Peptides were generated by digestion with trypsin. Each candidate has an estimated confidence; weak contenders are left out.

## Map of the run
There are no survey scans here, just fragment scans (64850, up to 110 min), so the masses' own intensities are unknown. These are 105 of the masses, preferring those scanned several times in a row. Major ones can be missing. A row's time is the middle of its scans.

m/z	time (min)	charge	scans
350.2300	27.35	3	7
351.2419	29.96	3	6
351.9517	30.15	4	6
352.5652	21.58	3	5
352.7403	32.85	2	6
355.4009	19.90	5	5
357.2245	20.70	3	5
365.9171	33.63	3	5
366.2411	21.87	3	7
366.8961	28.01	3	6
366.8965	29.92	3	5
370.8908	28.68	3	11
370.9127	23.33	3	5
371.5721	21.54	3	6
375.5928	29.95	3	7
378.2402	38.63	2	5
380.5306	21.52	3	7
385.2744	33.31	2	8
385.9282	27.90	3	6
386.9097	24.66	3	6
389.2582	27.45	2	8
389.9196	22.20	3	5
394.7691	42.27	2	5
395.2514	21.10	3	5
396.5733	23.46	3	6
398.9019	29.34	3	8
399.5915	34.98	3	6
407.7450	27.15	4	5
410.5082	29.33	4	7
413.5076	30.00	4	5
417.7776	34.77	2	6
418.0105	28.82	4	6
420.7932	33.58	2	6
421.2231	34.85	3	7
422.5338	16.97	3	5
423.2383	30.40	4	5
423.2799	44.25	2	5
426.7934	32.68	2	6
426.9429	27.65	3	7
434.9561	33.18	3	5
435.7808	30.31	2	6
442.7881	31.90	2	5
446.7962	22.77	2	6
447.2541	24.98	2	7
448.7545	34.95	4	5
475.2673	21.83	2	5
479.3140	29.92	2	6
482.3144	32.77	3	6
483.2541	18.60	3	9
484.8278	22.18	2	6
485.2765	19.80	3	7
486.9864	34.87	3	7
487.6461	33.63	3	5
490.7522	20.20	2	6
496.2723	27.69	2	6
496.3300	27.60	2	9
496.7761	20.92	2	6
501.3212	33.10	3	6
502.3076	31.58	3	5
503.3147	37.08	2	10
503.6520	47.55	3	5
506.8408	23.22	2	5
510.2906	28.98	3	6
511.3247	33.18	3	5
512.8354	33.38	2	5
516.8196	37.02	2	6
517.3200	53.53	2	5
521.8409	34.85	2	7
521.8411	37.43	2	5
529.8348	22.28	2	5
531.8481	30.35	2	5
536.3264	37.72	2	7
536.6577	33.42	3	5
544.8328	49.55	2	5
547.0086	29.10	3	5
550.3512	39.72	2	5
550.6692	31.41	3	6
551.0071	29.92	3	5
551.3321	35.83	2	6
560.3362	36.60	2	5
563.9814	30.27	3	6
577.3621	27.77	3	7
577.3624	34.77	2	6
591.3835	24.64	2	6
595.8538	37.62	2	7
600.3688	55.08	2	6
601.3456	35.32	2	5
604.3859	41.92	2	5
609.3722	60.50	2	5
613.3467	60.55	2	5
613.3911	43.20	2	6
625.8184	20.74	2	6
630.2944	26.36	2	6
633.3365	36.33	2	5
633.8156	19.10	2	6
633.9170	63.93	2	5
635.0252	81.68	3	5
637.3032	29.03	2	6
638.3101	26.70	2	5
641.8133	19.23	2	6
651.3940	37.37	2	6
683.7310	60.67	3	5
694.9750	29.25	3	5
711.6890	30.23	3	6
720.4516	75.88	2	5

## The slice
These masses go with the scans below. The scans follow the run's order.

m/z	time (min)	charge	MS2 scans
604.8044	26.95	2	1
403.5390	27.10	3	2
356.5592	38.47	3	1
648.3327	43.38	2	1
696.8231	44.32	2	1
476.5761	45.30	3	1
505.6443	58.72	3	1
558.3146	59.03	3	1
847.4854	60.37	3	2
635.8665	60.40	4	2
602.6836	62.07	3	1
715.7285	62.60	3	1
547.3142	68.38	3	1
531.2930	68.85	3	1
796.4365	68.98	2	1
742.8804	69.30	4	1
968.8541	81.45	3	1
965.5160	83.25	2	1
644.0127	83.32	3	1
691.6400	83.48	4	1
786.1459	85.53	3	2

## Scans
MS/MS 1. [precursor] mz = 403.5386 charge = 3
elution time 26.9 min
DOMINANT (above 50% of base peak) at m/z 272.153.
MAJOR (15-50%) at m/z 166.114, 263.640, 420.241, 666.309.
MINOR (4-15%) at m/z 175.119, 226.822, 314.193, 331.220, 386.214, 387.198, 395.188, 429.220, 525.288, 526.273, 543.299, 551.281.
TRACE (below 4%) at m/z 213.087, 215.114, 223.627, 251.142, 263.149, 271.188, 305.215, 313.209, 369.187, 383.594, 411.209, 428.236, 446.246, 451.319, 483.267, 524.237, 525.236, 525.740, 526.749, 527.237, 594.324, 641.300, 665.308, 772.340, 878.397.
Sequences that fit:
1. [TMTpro]-DMDPDRR [confident]
Fragment assignments:
166.114 → y2(2+)
175.119 → y1
213.087 → DP internal
215.114 → y3-NH3(2+)
223.627 → y3(2+)
263.149 → y4-H2O(2+)
263.640 → y4-NH3(2+)
272.153 → y4(2+)
305.215 → intact tag
313.209 → y2-H2O
314.193 → y2-NH3
331.220 → y2
369.187 → PDR internal
395.188 → y6(2+)
420.241 → b1
428.236 → y3-H2O
429.220 → y3-NH3
446.246 → y3
525.288 → y4-H2O
526.273 → y4-NH3
543.299 → y4
551.281 → b2
641.300 → y5-NH3
666.309 → b3
772.340 → y6-NH3
878.397 → b5

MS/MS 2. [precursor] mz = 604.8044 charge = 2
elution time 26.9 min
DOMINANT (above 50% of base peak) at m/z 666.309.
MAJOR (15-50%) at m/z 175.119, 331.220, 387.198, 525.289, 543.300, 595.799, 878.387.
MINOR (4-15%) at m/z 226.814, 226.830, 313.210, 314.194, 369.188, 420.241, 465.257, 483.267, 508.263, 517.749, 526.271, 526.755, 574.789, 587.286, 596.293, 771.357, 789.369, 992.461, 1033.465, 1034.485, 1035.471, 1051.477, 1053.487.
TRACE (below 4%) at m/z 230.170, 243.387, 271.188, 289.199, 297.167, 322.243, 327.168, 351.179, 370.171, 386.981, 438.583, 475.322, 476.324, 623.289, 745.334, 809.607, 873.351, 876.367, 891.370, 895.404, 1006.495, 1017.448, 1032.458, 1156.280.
The same neutral mass as scan 1, in a different charge state and at about the same time. The peaks in common include that scan's b1, b3, b5, y1, y2 and y4.
Sequences that fit:
1. [TMTpro]-DMDPDRR [leaning]
Fragment assignments:
175.119 → y1
313.210 → y2-H2O
314.194 → y2-NH3
331.220 → y2
369.188 → PDR internal
420.241 → b1
517.749 → b6(2+)
525.289 → y4-H2O
526.271 → y4-NH3
543.300 → y4
595.799 → parent-H2O(2+)
596.293 → parent-NH3(2+)
666.309 → b3
771.357 → y6-H2O
789.369 → y6
878.387 → b5
1006.495 → a6
1034.485 → b6

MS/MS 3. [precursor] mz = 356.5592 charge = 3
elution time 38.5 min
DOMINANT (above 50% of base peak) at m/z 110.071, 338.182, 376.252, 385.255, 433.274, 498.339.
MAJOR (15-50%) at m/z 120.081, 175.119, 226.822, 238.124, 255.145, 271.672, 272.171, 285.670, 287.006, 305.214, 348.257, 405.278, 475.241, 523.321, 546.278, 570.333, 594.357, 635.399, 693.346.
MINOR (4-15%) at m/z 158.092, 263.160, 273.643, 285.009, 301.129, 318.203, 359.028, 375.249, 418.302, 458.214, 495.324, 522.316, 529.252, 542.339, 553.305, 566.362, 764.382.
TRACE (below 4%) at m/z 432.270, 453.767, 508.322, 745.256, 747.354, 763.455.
Sequences that fit:
1. [TMTpro]-AGLHIPR [confident]
Fragment assignments:
110.071 → imm(H)
158.092 → y1-NH3
175.119 → y1
255.145 → y2-NH3
272.171 → y2
305.214 → intact tag
318.203 → y5(2+)
348.257 → a1
376.252 → b1
385.255 → y3
405.278 → a2
433.274 → b2
522.316 → y4
635.399 → y5

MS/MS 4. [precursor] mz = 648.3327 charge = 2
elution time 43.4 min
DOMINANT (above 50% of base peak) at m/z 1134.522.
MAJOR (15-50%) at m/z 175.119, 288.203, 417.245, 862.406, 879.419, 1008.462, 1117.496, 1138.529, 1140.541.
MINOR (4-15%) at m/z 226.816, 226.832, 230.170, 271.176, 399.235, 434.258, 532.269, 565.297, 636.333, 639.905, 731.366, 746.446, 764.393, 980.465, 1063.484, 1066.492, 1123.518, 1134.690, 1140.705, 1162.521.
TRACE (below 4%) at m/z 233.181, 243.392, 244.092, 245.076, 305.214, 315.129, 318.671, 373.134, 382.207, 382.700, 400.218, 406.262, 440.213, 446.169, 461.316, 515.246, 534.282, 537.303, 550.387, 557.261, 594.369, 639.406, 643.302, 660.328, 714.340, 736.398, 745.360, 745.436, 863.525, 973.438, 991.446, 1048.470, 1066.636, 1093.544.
Sequences that fit:
1. [TMTpro]-EMAQDELR [confident]
Fragment assignments:
175.119 → y1
271.176 → y2-NH3
288.203 → y2
305.214 → intact tag
315.129 → AQD internal
373.134 → QDE internal
399.235 → y3-H2O
400.218 → y3-NH3
406.262 → a1
417.245 → y3
434.258 → b1
446.169 → MAQD internal
515.246 → y4-NH3
532.269 → y4
537.303 → a2
565.297 → b2
636.333 → b3
643.302 → y5-NH3
660.328 → y5
714.340 → y6-NH3
731.366 → y6
736.398 → a4
764.393 → b4
862.406 → y7
879.419 → b5
980.465 → a6
1008.462 → b6

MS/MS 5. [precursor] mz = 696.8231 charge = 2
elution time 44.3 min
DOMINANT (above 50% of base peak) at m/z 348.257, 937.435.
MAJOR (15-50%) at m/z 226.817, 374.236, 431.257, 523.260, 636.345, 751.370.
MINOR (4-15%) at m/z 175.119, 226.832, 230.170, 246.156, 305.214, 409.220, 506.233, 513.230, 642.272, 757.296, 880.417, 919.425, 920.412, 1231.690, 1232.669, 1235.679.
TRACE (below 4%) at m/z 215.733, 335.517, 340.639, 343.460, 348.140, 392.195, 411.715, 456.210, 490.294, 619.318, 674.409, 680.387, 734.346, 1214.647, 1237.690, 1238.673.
Sequences that fit:
1. [TMTpro]-C[Trioxidation]GEDLNYAR [fairly confident]
Fragment assignments:
175.119 → y1
246.156 → y2
305.214 → intact tag
392.195 → y3-NH3
409.220 → y3
456.210 → b1
506.233 → y4-NH3
513.230 → b2
523.260 → y4
619.318 → y5-NH3
636.345 → y5
642.272 → b3
734.346 → y6-NH3
751.370 → y6
757.296 → b4
880.417 → y7
919.425 → y8-H2O
920.412 → y8-NH3
937.435 → y8

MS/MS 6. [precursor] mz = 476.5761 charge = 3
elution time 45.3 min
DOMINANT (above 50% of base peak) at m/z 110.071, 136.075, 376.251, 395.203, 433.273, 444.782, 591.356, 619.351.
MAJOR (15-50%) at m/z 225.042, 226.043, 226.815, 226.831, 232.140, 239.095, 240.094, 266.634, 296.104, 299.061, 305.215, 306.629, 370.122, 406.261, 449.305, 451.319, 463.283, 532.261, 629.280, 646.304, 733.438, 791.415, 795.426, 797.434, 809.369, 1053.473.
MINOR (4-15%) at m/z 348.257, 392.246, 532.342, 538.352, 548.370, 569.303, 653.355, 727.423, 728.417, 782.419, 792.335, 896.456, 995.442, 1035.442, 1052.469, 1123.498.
Sequences that fit:
1. [TMTpro]-AGWYNHYGR [confident]
Fragment assignments:
110.071 → imm(H)
136.075 → imm(Y)
232.140 → y2
266.634 → y4(2+)
305.215 → intact tag
348.257 → a1
376.251 → b1
395.203 → y3
433.273 → b2
532.261 → y4
591.356 → a3
619.351 → b3
629.280 → y5-NH3
646.304 → y5
782.419 → b4
792.335 → y6-NH3
809.369 → y6
896.456 → b5
995.442 → y7
1035.442 → y8-NH3
1052.469 → y8
1053.473 → y8 M+1

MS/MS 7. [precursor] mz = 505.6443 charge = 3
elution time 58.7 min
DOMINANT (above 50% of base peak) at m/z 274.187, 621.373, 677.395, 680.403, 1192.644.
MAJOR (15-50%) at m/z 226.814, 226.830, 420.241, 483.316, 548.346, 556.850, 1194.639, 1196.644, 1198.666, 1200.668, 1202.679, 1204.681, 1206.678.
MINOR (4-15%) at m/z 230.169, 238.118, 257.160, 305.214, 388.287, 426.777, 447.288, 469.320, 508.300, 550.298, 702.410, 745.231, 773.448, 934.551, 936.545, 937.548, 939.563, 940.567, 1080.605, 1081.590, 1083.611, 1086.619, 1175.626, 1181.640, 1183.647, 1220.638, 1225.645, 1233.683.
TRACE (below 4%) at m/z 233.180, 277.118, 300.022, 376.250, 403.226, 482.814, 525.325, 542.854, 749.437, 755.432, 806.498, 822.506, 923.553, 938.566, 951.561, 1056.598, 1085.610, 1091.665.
Sequences that fit:
1. [TMTpro]-DK[TMTpro]IFEVR [confident]
Fragment assignments:
257.160 → y2-NH3
274.187 → y2
305.214 → intact tag
403.226 → y3
420.241 → b1
426.777 → b2(2+)
483.316 → b3(2+)
548.346 → y6(2+)
550.298 → y4
556.850 → b4(2+)
621.373 → b5(2+)
822.506 → K[TMTpro]IFE internal

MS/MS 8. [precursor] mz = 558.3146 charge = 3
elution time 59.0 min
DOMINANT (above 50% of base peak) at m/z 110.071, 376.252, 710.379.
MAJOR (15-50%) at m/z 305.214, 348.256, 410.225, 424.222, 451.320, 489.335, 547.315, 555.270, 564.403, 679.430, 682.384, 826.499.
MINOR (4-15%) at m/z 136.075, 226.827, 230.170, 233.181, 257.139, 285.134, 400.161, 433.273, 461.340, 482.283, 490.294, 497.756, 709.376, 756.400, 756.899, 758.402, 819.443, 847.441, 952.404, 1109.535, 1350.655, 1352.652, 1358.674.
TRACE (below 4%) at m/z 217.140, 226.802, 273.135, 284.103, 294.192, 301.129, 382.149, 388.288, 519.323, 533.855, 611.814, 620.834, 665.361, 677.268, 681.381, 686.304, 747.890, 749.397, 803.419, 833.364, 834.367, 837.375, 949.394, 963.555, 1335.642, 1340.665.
Sequences that fit:
1. [TMTpro]-QGGYHFDLK[TMTpro] [confident]
Fragment assignments:
110.071 → imm(H)
136.075 → imm(Y)
257.139 → HF-CO internal
273.135 → YH-CO internal
285.134 → HF internal
301.129 → YH internal
305.214 → intact tag
400.161 → HFD internal
424.222 → b5(2+)
433.273 → b1
451.320 → y1
482.283 → y5(2+)
490.294 → b2
497.756 → b6(2+)
519.323 → a3
547.315 → b3
555.270 → b7(2+)
564.403 → y2
611.814 → b8(2+)
620.834 → y8(2+)
679.430 → y3
682.384 → a4
710.379 → b4
819.443 → a5
826.499 → y4
847.441 → b5
963.555 → y5
1109.535 → b7

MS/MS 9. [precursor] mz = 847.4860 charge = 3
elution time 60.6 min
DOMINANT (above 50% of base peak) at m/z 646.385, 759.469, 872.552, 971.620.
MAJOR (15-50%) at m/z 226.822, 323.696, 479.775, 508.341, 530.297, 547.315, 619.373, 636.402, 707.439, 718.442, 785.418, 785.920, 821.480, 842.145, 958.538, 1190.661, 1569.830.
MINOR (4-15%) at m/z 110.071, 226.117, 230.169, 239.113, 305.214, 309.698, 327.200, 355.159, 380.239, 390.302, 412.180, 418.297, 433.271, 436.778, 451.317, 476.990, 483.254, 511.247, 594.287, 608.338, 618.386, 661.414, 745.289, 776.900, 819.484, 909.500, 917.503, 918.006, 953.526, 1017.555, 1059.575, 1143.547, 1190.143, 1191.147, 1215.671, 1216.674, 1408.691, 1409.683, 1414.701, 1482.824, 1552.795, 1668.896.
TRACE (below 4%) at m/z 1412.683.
Sequences that fit:
1. [TMTpro]-QNVLLVPQEGVTHNAQGK[TMTpro] [confident]
Fragment assignments:
110.071 → imm(H)
226.117 → PQ internal
239.113 → TH internal
305.214 → intact tag
327.200 → NVL internal
355.159 → PQE internal
412.180 → PQEG internal
433.271 → b1
451.317 → y1
479.775 → y6(2+)
508.341 → y2
511.247 → PQEGV internal
530.297 → y7(2+)
547.315 → b2
608.338 → y9(2+)
618.386 → a3
619.373 → y3-NH3
636.402 → y3
646.385 → b3
707.439 → y4
759.469 → b4
776.900 → y12-NH3(2+)
785.418 → y12(2+)
785.920 → y12(2+) M+1
821.480 → y5
872.552 → b5
917.503 → b14(2+)
918.006 → b14(2+) M+1
958.538 → y6
971.620 → b6
1215.671 → y9
1216.674 → y9 M+1
1552.795 → y12-NH3
1569.830 → y12
1668.896 → y13

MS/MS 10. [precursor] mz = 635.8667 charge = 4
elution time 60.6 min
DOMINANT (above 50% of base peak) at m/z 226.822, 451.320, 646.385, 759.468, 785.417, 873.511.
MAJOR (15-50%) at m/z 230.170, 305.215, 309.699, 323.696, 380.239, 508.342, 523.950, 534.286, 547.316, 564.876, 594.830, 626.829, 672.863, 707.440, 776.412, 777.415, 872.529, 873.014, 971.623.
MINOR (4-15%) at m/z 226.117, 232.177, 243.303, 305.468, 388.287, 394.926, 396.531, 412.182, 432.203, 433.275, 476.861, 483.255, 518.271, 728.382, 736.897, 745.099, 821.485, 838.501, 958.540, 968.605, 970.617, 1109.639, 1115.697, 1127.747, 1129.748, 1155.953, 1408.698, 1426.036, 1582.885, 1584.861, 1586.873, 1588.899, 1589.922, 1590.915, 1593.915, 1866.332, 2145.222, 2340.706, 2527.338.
The same neutral mass as scan 9, in a different charge state and at about the same time. Recurring here: scan 9's b4, b6, y1, y2, y4, y5, y6 and y12(2+).
Sequences that fit:
1. [TMTpro]-QNVLLVPQEGVTHNAQGK[TMTpro] [confident]
Fragment assignments:
305.215 → intact tag
412.182 → PQEG internal
433.275 → b1
451.320 → y1
508.342 → y2
523.950 → y12(3+)
547.316 → b2
646.385 → b3
672.863 → y10(2+)
707.440 → y4
728.382 → y11-NH3(2+)
736.897 → y11(2+)
759.468 → b4
776.412 → y12-H2O(2+)
785.417 → y12(2+)
821.485 → y5
958.540 → y6
971.623 → b6

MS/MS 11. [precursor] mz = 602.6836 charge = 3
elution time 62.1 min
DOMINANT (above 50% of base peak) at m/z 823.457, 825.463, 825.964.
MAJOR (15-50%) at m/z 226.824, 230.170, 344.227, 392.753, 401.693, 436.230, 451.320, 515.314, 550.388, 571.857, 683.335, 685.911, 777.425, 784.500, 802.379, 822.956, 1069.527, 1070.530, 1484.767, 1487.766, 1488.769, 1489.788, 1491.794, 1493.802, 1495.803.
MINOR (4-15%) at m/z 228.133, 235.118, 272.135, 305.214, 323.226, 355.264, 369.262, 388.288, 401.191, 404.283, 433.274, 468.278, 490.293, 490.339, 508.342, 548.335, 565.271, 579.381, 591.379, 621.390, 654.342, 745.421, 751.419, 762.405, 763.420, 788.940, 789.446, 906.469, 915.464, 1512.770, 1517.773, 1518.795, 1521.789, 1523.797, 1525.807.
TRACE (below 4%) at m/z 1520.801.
Sequences that fit:
1. [TMTpro]-K[TMTpro]YEIVEFNR [confident]
Fragment assignments:
272.135 → y2-NH3
305.214 → intact tag
369.262 → b1(2+)
436.230 → y3
515.314 → b3(2+)
565.271 → y4
571.857 → b4(2+)
621.390 → b5(2+)
685.911 → b6(2+)
777.425 → y6
906.469 → y7
1069.527 → y8
1070.530 → y8 M+1

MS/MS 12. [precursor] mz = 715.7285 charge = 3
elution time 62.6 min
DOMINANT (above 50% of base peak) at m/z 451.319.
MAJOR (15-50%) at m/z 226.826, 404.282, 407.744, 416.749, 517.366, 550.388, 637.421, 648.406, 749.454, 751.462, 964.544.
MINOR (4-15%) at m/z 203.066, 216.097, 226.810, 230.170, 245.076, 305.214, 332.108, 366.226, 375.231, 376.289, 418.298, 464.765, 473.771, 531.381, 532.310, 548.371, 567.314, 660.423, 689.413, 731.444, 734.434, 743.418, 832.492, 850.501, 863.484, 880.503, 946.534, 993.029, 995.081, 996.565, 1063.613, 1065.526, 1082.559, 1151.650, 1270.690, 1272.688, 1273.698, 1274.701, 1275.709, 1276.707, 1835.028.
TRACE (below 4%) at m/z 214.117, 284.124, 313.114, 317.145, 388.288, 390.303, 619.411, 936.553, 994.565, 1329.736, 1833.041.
Sequences that fit:
1. [TMTpro]-VIMTTNVSDENSVK[TMTpro] [confident]
Fragment assignments:
203.066 → SD internal
214.117 → NV internal
216.097 → TN internal
245.076 → DE internal
305.214 → intact tag
317.145 → TTN internal
332.108 → SDE internal
376.289 → a1
404.282 → b1
451.319 → y1
517.366 → b2
550.388 → y2
619.411 → y3-H2O
637.421 → y3
648.406 → b3
731.444 → b4-H2O
734.434 → y4-NH3
749.454 → b4
751.462 → y4
832.492 → b5-H2O
850.501 → b5
863.484 → y5-NH3
880.503 → y5
936.553 → a6
946.534 → b6-H2O
964.544 → b6
1063.613 → b7
1082.559 → y7

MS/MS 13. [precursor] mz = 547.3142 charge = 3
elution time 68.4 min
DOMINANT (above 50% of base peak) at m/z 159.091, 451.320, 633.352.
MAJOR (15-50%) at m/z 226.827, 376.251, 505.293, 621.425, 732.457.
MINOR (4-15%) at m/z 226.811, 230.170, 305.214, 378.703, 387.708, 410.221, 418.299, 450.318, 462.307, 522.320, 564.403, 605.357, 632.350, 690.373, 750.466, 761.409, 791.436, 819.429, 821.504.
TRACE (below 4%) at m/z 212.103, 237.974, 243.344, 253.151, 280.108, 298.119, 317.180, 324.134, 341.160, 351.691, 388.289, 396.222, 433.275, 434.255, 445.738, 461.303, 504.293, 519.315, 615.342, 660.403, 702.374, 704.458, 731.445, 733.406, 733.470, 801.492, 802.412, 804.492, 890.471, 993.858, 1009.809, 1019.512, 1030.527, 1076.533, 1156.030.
Sequences that fit: none found

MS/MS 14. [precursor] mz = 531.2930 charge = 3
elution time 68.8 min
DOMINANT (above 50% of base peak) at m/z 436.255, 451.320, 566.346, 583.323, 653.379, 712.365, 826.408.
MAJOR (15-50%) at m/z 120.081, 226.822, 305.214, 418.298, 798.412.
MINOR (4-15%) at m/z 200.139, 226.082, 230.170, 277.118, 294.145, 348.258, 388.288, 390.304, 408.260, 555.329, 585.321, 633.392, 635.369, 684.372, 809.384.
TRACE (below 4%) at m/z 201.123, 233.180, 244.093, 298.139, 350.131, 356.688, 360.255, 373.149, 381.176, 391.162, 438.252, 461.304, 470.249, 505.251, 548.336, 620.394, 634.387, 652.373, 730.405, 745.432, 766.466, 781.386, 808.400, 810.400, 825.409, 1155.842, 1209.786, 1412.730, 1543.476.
Sequences that fit:
1. [TMTpro]-MFENLSDK[TMTpro] [confident]
Fragment assignments:
120.081 → imm(F)
201.123 → LS internal
226.082 → EN-H2O internal
244.093 → EN internal
277.118 → FE internal
305.214 → intact tag
373.149 → FEN-H2O internal
391.162 → FEN internal
408.260 → a1
436.255 → b1
451.320 → y1
548.336 → y2-H2O
555.329 → a2
566.346 → y2
583.323 → b2
635.369 → y3-H2O
653.379 → y3
684.372 → a3
712.365 → b3
766.466 → y4
798.412 → a4
808.400 → b4-H2O
809.384 → b4-NH3
826.408 → b4

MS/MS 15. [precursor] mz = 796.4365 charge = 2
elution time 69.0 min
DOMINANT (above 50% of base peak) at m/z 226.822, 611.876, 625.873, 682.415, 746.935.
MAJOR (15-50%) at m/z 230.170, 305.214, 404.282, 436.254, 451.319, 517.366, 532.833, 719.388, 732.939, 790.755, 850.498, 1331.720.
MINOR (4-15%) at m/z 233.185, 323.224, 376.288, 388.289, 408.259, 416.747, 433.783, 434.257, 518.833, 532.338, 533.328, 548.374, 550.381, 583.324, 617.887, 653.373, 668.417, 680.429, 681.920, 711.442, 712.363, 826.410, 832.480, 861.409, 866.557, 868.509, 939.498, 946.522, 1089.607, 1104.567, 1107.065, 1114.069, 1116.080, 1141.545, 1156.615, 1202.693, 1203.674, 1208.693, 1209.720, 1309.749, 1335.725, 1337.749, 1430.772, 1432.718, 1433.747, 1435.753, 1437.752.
The same neutral mass as scan 14, at another charge and at about the same time. Recurring here: scan 14's b1, b2, b3, b4, y1 and y3.
Sequences that fit:
1. [TMTpro]-MFENLSDK[TMTpro] [fairly confident]
Fragment assignments:
305.214 → intact tag
408.259 → a1
436.254 → b1
451.319 → y1
583.324 → b2
653.373 → y3
712.363 → b3
826.410 → b4
939.498 → b5
1141.545 → b7
1156.615 → y7

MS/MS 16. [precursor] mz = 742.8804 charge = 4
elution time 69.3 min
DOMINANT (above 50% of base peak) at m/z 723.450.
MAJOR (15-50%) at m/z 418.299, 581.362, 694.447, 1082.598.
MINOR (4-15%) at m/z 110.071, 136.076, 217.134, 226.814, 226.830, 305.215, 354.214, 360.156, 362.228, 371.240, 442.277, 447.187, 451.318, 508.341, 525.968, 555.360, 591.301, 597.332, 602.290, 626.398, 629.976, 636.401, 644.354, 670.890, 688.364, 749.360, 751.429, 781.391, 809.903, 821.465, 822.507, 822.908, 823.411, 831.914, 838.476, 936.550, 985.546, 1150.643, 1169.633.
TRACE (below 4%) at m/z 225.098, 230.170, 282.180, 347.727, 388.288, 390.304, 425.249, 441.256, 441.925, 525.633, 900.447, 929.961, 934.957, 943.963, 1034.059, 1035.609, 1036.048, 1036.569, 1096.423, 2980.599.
Sequences that fit:
1. [TMTpro]-IYIQNVDHC[Carbamidomethyl]NTHSPFDPAIAPVR [confident]
Fragment assignments:
110.071 → imm(H)
136.076 → imm(Y)
225.098 → HS internal
282.180 → PAI internal
305.215 → intact tag
354.214 → y3-NH3
360.156 → PFD internal
362.228 → y7(2+)
371.240 → y3
390.304 → a1
418.299 → b1
425.249 → y4-NH3
442.277 → y4
447.187 → SPFD internal
555.360 → y5
581.362 → b2
626.398 → y6
644.354 → b8(2+)
694.447 → b3
723.450 → y7
749.360 → b16(3+)
781.391 → b10(2+)
822.507 → b4
822.908 → b11-H2O(2+)
823.411 → b11-H2O(2+) M+1
831.914 → b11(2+)
838.476 → y8
900.447 → b12(2+)
934.957 → b13-H2O(2+)
936.550 → b5
943.963 → b13(2+)
985.546 → y9
1035.609 → b6
1082.598 → y10
1150.643 → b7
1169.633 → y11

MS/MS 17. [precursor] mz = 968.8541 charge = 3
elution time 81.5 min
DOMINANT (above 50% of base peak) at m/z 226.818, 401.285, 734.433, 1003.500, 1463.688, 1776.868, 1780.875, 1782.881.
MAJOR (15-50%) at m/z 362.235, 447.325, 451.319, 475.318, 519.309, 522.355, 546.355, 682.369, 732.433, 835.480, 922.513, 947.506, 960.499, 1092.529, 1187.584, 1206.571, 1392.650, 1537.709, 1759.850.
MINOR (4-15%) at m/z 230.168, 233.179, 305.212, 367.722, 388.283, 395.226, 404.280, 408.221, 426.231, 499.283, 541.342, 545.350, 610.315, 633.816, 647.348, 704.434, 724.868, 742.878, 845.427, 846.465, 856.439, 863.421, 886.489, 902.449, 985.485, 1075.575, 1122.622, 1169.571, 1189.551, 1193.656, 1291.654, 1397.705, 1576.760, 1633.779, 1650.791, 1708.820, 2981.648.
Sequences that fit:
1. [TMTpro]-VN[Deamidated]YYGTPSPLSQVASISTPDAK[TMTpro] [confident]
Fragment assignments:
305.212 → intact tag
367.722 → y4(2+)
395.226 → PSPL internal
404.280 → b1
426.231 → PLSQ internal
451.319 → y1
519.309 → b2
522.355 → y2
610.315 → PSPLSQ internal
682.369 → b3
734.433 → y4
835.480 → y5
845.427 → b4
902.449 → b5
922.513 → y6
985.485 → b6-H2O
1003.500 → b6
1122.622 → y8
1169.571 → b8-H2O
1187.584 → b8
1193.656 → y9
1397.705 → b10
1782.881 → b14

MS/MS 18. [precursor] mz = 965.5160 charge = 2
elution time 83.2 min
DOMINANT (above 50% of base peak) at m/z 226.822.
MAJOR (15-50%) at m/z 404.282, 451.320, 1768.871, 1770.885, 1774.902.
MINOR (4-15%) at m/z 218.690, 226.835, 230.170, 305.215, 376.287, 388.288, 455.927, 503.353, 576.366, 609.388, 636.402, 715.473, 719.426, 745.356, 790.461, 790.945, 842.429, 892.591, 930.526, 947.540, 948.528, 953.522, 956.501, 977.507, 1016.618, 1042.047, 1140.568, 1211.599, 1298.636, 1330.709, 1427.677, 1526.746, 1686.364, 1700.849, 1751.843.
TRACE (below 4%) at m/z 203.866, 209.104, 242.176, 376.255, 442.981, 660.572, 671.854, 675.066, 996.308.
Sequences that fit:
1. [TMTpro]-VVESAYWVSELSTR [fairly confident]
Fragment assignments:
305.215 → intact tag
376.287 → a1
404.282 → b1
503.353 → b2
719.426 → b4
790.461 → b5
953.522 → b6
956.501 → parent-H2O(2+)
977.507 → y8
1140.568 → y9
1211.599 → y10
1298.636 → y11
1427.677 → y12
1526.746 → y13

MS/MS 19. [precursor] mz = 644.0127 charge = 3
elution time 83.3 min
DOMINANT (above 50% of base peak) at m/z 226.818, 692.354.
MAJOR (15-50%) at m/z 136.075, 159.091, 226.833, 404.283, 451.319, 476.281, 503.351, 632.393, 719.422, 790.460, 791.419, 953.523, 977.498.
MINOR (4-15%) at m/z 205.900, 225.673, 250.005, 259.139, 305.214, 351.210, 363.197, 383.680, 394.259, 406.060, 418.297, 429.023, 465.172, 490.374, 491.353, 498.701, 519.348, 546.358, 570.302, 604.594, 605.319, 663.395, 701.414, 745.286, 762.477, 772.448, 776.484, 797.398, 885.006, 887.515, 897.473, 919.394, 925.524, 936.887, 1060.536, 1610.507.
The same neutral mass as scan 18, at another charge and at about the same time. Recurring here: scan 18's b1, b2, b4, b5, b6 and y8.
Sequences that fit:
1. [TMTpro]-VVESAYWVSELSTR [confident]
Fragment assignments:
136.075 → imm(Y)
159.091 → imm(W)
259.139 → y2-NH3
305.214 → intact tag
363.197 → y3
404.283 → b1
476.281 → y4
503.351 → b2
605.319 → y5
632.393 → b3
692.354 → y6
701.414 → b4-H2O
719.422 → b4
772.448 → b5-H2O
790.460 → b5
791.419 → y7
925.524 → a6
953.523 → b6
977.498 → y8

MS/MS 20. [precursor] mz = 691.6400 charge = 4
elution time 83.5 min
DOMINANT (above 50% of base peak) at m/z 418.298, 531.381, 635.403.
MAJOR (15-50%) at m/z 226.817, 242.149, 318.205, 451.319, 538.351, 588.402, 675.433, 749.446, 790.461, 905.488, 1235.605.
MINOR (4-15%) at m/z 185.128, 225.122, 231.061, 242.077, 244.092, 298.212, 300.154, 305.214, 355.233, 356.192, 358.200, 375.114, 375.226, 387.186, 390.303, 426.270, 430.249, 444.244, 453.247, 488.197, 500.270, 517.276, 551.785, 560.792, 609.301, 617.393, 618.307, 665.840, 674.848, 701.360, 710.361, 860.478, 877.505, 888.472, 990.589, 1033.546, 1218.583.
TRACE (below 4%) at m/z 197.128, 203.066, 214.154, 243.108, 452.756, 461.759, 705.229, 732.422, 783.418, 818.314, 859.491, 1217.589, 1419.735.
Sequences that fit:
1. [TMTpro]-LIGSDDQSDIALLQIQNPSK[TMTpro] [confident]
Fragment assignments:
185.128 → IA internal
203.066 → SD internal
214.154 → LQ-CO internal
231.061 → DD internal
242.149 → LQ internal
243.108 → QN internal
244.092 → DQ internal
298.212 → IAL internal
300.154 → DIA internal
305.214 → intact tag
318.205 → y3(2+)
355.233 → LLQ internal
356.192 → IQN internal
375.114 → GSDD internal
375.226 → y4(2+)
387.186 → SDIA internal
390.303 → a1
418.298 → b1
426.270 → ALLQ internal
430.249 → y5-H2O(2+)
451.319 → y1
453.247 → IQNP internal
531.381 → b2
538.351 → y2
588.402 → b3
617.393 → y3-H2O
635.403 → y3
675.433 → b4
732.422 → y4-NH3
749.446 → y4
790.461 → b5
859.491 → y5-H2O
860.478 → y5-NH3
877.505 → y5
905.488 → b6
990.589 → y6
1033.546 → b7
1217.589 → b9-H2O
1218.583 → b9-NH3
1235.605 → b9
1419.735 → b11

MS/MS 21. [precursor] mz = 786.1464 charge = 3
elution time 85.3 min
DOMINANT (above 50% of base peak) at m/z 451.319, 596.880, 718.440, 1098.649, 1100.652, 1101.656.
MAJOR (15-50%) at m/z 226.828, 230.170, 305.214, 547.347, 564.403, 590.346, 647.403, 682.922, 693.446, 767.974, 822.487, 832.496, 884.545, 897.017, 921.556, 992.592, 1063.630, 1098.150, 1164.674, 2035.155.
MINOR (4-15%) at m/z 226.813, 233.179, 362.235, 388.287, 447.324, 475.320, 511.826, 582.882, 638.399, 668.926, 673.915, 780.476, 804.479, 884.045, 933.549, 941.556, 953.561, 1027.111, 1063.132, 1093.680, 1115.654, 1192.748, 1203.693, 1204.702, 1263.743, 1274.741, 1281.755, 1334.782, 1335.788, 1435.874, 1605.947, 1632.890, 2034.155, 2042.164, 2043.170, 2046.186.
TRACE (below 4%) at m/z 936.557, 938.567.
Sequences that fit:
1. [TMTpro]-GIDK[TMTpro]AVTAAVEELK[TMTpro] [confident]
Fragment assignments:
305.214 → intact tag
362.235 → b1
447.324 → a2
451.319 → y1
475.320 → b2
511.826 → b4(2+)
547.347 → b5(2+)
564.403 → y2
590.346 → b3
596.880 → b6(2+)
638.399 → b7-H2O(2+)
647.403 → b7(2+)
673.915 → b8-H2O(2+)
682.922 → b8(2+)
693.446 → y3
718.440 → b9(2+)
767.974 → b10(2+)
780.476 → parent-NH3(3+)
804.479 → y4-H2O
822.487 → y4
832.496 → b11(2+)
884.045 → y11(2+)
884.545 → y11(2+) M+1
897.017 → b12(2+)
921.556 → y5
941.556 → y12(2+)
953.561 → b13(2+)
992.592 → y6
1063.630 → y7
1093.680 → b5
1164.674 → y8
1192.748 → b6
1263.743 → y9
1334.782 → y10
1335.788 → y10 M+1
1435.874 → b9

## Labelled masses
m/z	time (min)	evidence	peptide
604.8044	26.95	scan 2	[TMTpro]-DMDPDRR (uncertain)
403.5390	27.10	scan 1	[TMTpro]-DMDPDRR
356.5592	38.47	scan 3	[TMTpro]-AGLHIPR
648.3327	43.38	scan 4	[TMTpro]-EMAQDELR
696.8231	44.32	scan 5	[TMTpro]-C[Trioxidation]GEDLNYAR
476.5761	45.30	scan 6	[TMTpro]-AGWYNHYGR
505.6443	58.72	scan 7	[TMTpro]-DK[TMTpro]IFEVR
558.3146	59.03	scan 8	[TMTpro]-QGGYHFDLK[TMTpro]
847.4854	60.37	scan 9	[TMTpro]-QNVLLVPQEGVTHNAQGK[TMTpro]
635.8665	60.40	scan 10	[TMTpro]-QNVLLVPQEGVTHNAQGK[TMTpro]
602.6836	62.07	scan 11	[TMTpro]-K[TMTpro]YEIVEFNR
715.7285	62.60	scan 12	[TMTpro]-VIMTTNVSDENSVK[TMTpro]
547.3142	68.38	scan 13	unlabelled
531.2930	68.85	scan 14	[TMTpro]-MFENLSDK[TMTpro]
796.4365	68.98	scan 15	[TMTpro]-MFENLSDK[TMTpro]
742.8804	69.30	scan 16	[TMTpro]-IYIQNVDHC[Carbamidomethyl]NTHSPFDPAIAPVR
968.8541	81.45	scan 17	[TMTpro]-VN[Deamidated]YYGTPSPLSQVASISTPDAK[TMTpro]
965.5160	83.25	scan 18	[TMTpro]-VVESAYWVSELSTR
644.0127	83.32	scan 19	[TMTpro]-VVESAYWVSELSTR
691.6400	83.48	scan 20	[TMTpro]-LIGSDDQSDIALLQIQNPSK[TMTpro]
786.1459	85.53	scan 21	[TMTpro]-GIDK[TMTpro]AVTAAVEELK[TMTpro]